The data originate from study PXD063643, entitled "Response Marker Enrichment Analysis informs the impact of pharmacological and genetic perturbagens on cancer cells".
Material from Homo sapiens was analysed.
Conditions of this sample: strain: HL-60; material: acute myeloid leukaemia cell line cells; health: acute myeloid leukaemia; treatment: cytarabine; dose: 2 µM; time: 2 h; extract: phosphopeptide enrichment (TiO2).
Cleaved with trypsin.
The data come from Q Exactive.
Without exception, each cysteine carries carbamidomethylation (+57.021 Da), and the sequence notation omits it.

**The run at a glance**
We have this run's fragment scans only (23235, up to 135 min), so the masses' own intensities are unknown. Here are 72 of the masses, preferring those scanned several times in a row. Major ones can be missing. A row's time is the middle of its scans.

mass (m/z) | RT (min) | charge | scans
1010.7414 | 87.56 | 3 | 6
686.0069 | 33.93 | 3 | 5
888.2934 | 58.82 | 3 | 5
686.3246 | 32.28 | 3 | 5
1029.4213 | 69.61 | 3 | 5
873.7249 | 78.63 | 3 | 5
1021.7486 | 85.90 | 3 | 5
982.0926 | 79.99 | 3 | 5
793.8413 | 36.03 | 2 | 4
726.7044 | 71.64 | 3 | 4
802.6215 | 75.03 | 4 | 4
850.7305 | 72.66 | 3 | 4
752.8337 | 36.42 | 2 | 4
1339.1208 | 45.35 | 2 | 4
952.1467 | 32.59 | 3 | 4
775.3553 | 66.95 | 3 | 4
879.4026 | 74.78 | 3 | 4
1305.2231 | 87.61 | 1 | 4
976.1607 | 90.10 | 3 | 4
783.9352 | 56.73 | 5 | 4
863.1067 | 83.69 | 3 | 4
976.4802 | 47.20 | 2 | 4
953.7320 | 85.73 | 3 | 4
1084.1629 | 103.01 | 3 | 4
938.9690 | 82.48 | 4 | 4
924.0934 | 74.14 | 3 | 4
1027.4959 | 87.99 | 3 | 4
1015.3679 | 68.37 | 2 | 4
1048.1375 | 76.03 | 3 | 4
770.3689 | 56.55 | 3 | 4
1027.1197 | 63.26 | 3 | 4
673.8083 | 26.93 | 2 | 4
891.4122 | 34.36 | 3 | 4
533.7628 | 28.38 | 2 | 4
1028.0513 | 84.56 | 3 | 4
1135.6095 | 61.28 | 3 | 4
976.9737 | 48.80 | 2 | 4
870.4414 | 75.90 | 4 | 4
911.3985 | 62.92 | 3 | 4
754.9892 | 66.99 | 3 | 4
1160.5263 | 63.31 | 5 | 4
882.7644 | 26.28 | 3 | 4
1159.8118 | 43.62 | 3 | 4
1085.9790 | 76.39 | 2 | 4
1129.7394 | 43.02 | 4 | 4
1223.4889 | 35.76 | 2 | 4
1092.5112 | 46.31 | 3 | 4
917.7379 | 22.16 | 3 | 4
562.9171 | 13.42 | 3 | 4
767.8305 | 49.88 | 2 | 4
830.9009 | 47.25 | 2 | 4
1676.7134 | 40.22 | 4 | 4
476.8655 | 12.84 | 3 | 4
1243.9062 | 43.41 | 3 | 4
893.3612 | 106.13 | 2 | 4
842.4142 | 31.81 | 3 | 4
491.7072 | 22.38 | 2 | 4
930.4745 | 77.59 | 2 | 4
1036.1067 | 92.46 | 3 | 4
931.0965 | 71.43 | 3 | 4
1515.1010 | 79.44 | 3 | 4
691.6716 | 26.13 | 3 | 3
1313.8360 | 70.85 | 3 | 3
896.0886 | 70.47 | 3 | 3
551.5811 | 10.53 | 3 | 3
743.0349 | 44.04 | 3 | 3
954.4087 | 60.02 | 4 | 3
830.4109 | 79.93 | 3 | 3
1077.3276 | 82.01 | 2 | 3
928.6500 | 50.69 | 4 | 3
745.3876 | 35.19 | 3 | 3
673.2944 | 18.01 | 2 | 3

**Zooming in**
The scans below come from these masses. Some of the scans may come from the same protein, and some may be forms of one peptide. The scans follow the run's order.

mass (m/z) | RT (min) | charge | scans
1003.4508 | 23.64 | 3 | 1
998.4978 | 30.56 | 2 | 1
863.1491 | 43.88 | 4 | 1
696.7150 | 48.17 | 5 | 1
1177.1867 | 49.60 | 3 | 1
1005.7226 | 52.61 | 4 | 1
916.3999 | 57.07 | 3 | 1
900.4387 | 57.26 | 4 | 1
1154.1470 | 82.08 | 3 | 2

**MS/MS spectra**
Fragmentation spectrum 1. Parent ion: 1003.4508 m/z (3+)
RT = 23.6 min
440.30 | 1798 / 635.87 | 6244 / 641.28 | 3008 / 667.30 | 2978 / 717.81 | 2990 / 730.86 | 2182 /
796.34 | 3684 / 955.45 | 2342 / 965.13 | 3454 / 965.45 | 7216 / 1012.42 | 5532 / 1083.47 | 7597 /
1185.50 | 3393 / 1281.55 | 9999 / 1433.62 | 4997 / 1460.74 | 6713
Fragment ions:
796.34	y8
1012.42	y10
1083.47	y11
1281.55	y13
641.28	y13++
Candidate sequences: {"(pyro)-QEKPAEKPAETPVATS(ph)PTATDSTSGDSSR": "less likely", "(pyro)-QEKPAEKPAET(ph)PVATSPTATDSTSGDSSR": "less likely"}

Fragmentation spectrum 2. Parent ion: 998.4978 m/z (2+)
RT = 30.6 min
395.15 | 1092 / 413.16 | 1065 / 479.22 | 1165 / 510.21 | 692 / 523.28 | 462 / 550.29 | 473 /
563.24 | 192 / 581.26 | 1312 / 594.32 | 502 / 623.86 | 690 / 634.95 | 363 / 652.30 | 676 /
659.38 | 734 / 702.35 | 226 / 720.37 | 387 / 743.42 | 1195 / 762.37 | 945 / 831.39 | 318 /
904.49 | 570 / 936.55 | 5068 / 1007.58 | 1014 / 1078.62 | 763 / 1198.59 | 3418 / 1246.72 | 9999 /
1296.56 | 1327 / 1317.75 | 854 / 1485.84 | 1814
Fragment ions:
936.55	y9
1007.58	y10
1078.62	y11
1246.72	y13
623.86	y13++
1317.75	y14
659.38	y14++
1485.84	y16
743.42	y16++
581.26	b6-H3PO4
652.30	b7-H3PO4
594.32	internal-PPAEKA
Candidate sequences: {"(ac)-S(ph)ETAPAAPAAAPPAEKAPVK": "about even", "(ac)-SET(ph)APAAPAAAPPAEKAPVK": "less likely"}

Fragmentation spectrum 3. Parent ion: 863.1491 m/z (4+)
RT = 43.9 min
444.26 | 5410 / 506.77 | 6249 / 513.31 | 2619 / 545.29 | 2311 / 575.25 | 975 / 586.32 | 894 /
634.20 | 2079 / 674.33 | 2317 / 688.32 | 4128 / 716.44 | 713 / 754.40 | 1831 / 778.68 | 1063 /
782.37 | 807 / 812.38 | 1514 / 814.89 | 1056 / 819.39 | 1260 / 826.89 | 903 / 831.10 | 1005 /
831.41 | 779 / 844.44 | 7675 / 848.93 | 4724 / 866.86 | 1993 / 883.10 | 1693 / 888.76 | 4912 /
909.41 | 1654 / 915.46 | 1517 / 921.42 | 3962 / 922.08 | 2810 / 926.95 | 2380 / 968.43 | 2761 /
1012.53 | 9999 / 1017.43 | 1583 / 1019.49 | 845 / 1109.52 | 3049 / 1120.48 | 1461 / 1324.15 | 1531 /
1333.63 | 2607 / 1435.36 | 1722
Fragment ions:
545.29	y5
674.33	y6
844.44	y8
915.46	y9
1012.53	y10
506.77	y10++
848.93	y16++
1120.48	y21++
921.42	y26+++
688.32	b6
926.95	y18-H3PO4++
Candidate sequences: {"EYIPGQPPLSQSSDSS(ph)PTRNSEPAGLETPEAK": "more likely than not", "EYIPGQPPLSQSSDS(ph)SPTRNSEPAGLETPEAK": "less likely"}

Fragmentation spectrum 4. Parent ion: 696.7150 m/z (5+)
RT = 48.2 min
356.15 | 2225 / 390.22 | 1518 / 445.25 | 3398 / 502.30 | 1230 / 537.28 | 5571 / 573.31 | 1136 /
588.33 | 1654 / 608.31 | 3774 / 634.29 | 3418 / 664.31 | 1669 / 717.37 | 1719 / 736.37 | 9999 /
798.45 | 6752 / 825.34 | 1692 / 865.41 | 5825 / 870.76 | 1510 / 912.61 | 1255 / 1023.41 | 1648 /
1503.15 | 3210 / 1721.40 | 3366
Fragment ions:
537.28	y4
608.31	y5
736.37	y7
865.41	y8
502.30	b5
798.45	b8
Candidate sequences: {"LPPPPPQAPPEEENESEPEEPS(ph)GVEGAAFQSR picked at isotope +1": "about even", "LPPPPPQAPPEEENES(ph)EPEEPSGVEGAAFQSR picked at isotope +1": "less likely"}

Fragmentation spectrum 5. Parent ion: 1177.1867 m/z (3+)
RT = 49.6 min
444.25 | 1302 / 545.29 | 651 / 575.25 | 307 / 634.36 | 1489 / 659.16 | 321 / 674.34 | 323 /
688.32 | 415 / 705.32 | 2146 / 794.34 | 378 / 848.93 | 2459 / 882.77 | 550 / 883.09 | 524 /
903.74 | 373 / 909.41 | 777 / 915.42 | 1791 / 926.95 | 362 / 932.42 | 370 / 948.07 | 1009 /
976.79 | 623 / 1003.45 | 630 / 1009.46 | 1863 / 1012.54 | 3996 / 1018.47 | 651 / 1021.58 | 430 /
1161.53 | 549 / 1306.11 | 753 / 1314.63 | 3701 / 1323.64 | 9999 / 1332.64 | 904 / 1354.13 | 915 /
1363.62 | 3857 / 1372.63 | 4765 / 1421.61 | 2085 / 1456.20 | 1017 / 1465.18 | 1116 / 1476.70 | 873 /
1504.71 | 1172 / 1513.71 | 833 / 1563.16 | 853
Fragment ions:
444.25	y4
545.29	y5
674.34	y6
1012.54	y10
848.93	y16++
932.42	y17++
1421.61	y26++
688.32	b6
926.95	y18-H3PO4++
1372.63	y26-H3PO4++
1465.18	y28-H3PO4++
1513.71	y29-H3PO4++
Candidate sequences: {"EYIPGQPPLS(ph)QSSDSS(ph)PTRNSEPAGLETPEAK": "less likely", "EYIPGQPPLSQS(ph)SDSS(ph)PTRNSEPAGLETPEAK": "less likely", "EYIPGQPPLSQSS(ph)DSS(ph)PTRNSEPAGLETPEAK": "less likely"}

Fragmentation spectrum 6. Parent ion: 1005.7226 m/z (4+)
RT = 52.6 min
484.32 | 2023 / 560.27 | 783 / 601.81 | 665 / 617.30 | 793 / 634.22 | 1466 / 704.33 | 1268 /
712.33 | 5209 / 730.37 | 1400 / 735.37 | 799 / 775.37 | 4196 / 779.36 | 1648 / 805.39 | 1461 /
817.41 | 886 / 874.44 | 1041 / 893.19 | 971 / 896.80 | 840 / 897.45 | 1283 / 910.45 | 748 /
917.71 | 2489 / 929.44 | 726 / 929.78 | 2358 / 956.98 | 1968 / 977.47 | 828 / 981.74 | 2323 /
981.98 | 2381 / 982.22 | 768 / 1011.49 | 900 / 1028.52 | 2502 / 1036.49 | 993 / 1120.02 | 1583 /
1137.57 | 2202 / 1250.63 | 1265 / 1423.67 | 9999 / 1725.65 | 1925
Fragment ions:
560.27	y6
617.30	y7
704.33	y8
775.37	y9
1011.49	y11
1423.67	y15
712.33	y15++
817.41	b8
874.44	b9
1137.57	b12-H3PO4
779.36	b15-H3PO4++
Candidate sequences: {"AVSPPHLDGPPS(ph)PRS(ph)PVIGSEVFLPNSNHVASGAGEAGR": "more likely than not", "AVS(ph)PPHLDGPPSPRS(ph)PVIGSEVFLPNSNHVASGAGEAGR": "less likely", "AVSPPHLDGPPS(ph)PRSPVIGS(ph)EVFLPNSNHVASGAGEAGR": "less likely"}

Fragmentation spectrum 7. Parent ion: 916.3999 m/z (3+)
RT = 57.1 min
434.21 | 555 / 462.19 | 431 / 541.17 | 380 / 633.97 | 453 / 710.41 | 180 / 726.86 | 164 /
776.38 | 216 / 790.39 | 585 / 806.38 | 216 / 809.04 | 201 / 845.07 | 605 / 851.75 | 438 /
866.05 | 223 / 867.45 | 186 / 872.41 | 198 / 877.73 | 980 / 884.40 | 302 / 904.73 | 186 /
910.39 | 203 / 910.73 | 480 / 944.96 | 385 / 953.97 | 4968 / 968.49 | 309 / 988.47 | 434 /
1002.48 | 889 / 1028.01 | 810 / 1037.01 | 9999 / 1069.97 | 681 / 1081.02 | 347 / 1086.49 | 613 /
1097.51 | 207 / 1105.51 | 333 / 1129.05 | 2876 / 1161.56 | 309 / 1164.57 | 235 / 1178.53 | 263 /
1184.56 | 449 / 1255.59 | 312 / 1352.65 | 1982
Fragment ions:
710.41	y5
968.49	y7
1097.51	y8
1184.56	y9
1255.59	y10
1352.65	y11
790.39	y13++
953.97	y16++
944.96	y16-H2O++
988.47	y17-H3PO4++
1037.01	y18-H3PO4++
1129.05	y20-H3PO4++
910.39	prec-H2O+++
910.73	prec-NH3+++
Candidate sequences: {"QPS(ph)PSPS(ph)PTERAPASEEEFQFLR": "highly likely"}

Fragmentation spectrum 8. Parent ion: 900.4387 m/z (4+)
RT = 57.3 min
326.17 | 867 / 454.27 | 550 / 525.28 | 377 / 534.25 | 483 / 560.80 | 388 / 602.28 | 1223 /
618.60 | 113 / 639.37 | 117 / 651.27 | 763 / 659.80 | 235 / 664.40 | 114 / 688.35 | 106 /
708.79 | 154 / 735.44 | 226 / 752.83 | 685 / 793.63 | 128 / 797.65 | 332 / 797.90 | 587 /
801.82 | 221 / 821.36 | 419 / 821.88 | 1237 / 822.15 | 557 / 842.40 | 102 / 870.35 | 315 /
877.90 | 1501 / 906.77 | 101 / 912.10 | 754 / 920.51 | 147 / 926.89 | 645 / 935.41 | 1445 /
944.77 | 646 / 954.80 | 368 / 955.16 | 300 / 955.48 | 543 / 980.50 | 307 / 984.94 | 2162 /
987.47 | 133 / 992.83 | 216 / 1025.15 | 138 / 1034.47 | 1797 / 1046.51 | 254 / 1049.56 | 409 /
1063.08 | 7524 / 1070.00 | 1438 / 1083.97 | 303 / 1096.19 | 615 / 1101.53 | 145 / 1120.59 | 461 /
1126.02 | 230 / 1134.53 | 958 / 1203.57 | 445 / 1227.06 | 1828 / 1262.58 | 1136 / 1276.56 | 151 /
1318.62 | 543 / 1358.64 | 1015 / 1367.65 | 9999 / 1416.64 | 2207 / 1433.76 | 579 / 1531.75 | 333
Fragment ions:
534.25	y4
651.27	y10++
708.79	y11++
801.82	y13++
870.35	y14++
926.89	y15++
1416.64	y25++
944.77	y25+++
987.47	y26+++
1025.15	y27+++
639.37	b6
1203.57	y10-H3PO4
602.28	y10-H3PO4++
659.80	y11-H3PO4++
752.83	y13-H3PO4++
821.36	y14-H3PO4++
877.90	y15-H3PO4++
935.41	y16-H3PO4++
984.94	y17-H3PO4++
1034.47	y18-H3PO4++
1070.00	y19-H3PO4++
1134.53	y20-H3PO4++
1227.06	y22-H3PO4++
1262.58	y23-H3PO4++
1367.65	y25-H3PO4++
326.17	internal-IPD
Candidate sequences: {"SLIPDIKPLAGQEAVVDLHADDSRIS(ph)EDETER": "more likely than not", "SLIPDIKPLAGQEAVVDLHADDS(ph)RISEDETER": "less likely"}

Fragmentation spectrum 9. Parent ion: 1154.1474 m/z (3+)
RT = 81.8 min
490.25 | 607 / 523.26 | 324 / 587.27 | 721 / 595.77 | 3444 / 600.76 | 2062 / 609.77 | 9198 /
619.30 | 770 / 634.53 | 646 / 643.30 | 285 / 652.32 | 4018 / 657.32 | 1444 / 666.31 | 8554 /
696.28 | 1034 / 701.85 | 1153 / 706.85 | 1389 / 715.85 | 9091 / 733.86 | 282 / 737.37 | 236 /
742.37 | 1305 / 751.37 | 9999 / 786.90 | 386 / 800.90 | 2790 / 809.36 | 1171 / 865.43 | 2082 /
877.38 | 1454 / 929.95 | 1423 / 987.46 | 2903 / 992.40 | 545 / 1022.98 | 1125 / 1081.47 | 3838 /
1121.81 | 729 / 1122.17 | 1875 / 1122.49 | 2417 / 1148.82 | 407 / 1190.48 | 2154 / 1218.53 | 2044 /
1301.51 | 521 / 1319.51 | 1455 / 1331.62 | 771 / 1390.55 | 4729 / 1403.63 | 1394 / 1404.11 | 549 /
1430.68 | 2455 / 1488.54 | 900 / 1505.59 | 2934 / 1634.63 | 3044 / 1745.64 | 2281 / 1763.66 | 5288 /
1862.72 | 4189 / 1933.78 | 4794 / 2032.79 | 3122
Fragment ions: none
Candidate sequences: unidentified

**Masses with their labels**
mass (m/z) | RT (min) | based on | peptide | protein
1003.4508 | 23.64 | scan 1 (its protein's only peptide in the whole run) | (pyro)-QEKPAEKPAETPVATS(ph)PTATDSTSGDSSR (only a guess) | RAD23B, if the peptide is right (rests on one peptide)
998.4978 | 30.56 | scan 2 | (ac)-S(ph)ETAPAAPAAAPPAEKAPVK (site uncertain) | H1-2
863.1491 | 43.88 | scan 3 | EYIPGQPPLSQSSDSS(ph)PTRNSEPAGLETPEAK (site uncertain) | EPRS1
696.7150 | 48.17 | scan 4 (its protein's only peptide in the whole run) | LPPPPPQAPPEEENESEPEEPS(ph)GVEGAAFQSR picked at isotope +1 (only a guess) | KDM1A, if the peptide is right (rests on one peptide)
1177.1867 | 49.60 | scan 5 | EYIPGQPPLS(ph)QSSDSS(ph)PTRNSEPAGLETPEAK (only a guess) | EPRS1, if the peptide is right
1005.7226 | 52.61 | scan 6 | AVSPPHLDGPPS(ph)PRS(ph)PVIGSEVFLPNSNHVASGAGEAGR (uncertain) | a variant or close relative of PML, if the peptide is right
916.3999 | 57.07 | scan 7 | QPS(ph)PSPS(ph)PTERAPASEEEFQFLR | PML
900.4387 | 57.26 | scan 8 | SLIPDIKPLAGQEAVVDLHADDSRIS(ph)EDETER (site uncertain) | ACIN1
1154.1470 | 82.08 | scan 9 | no label | -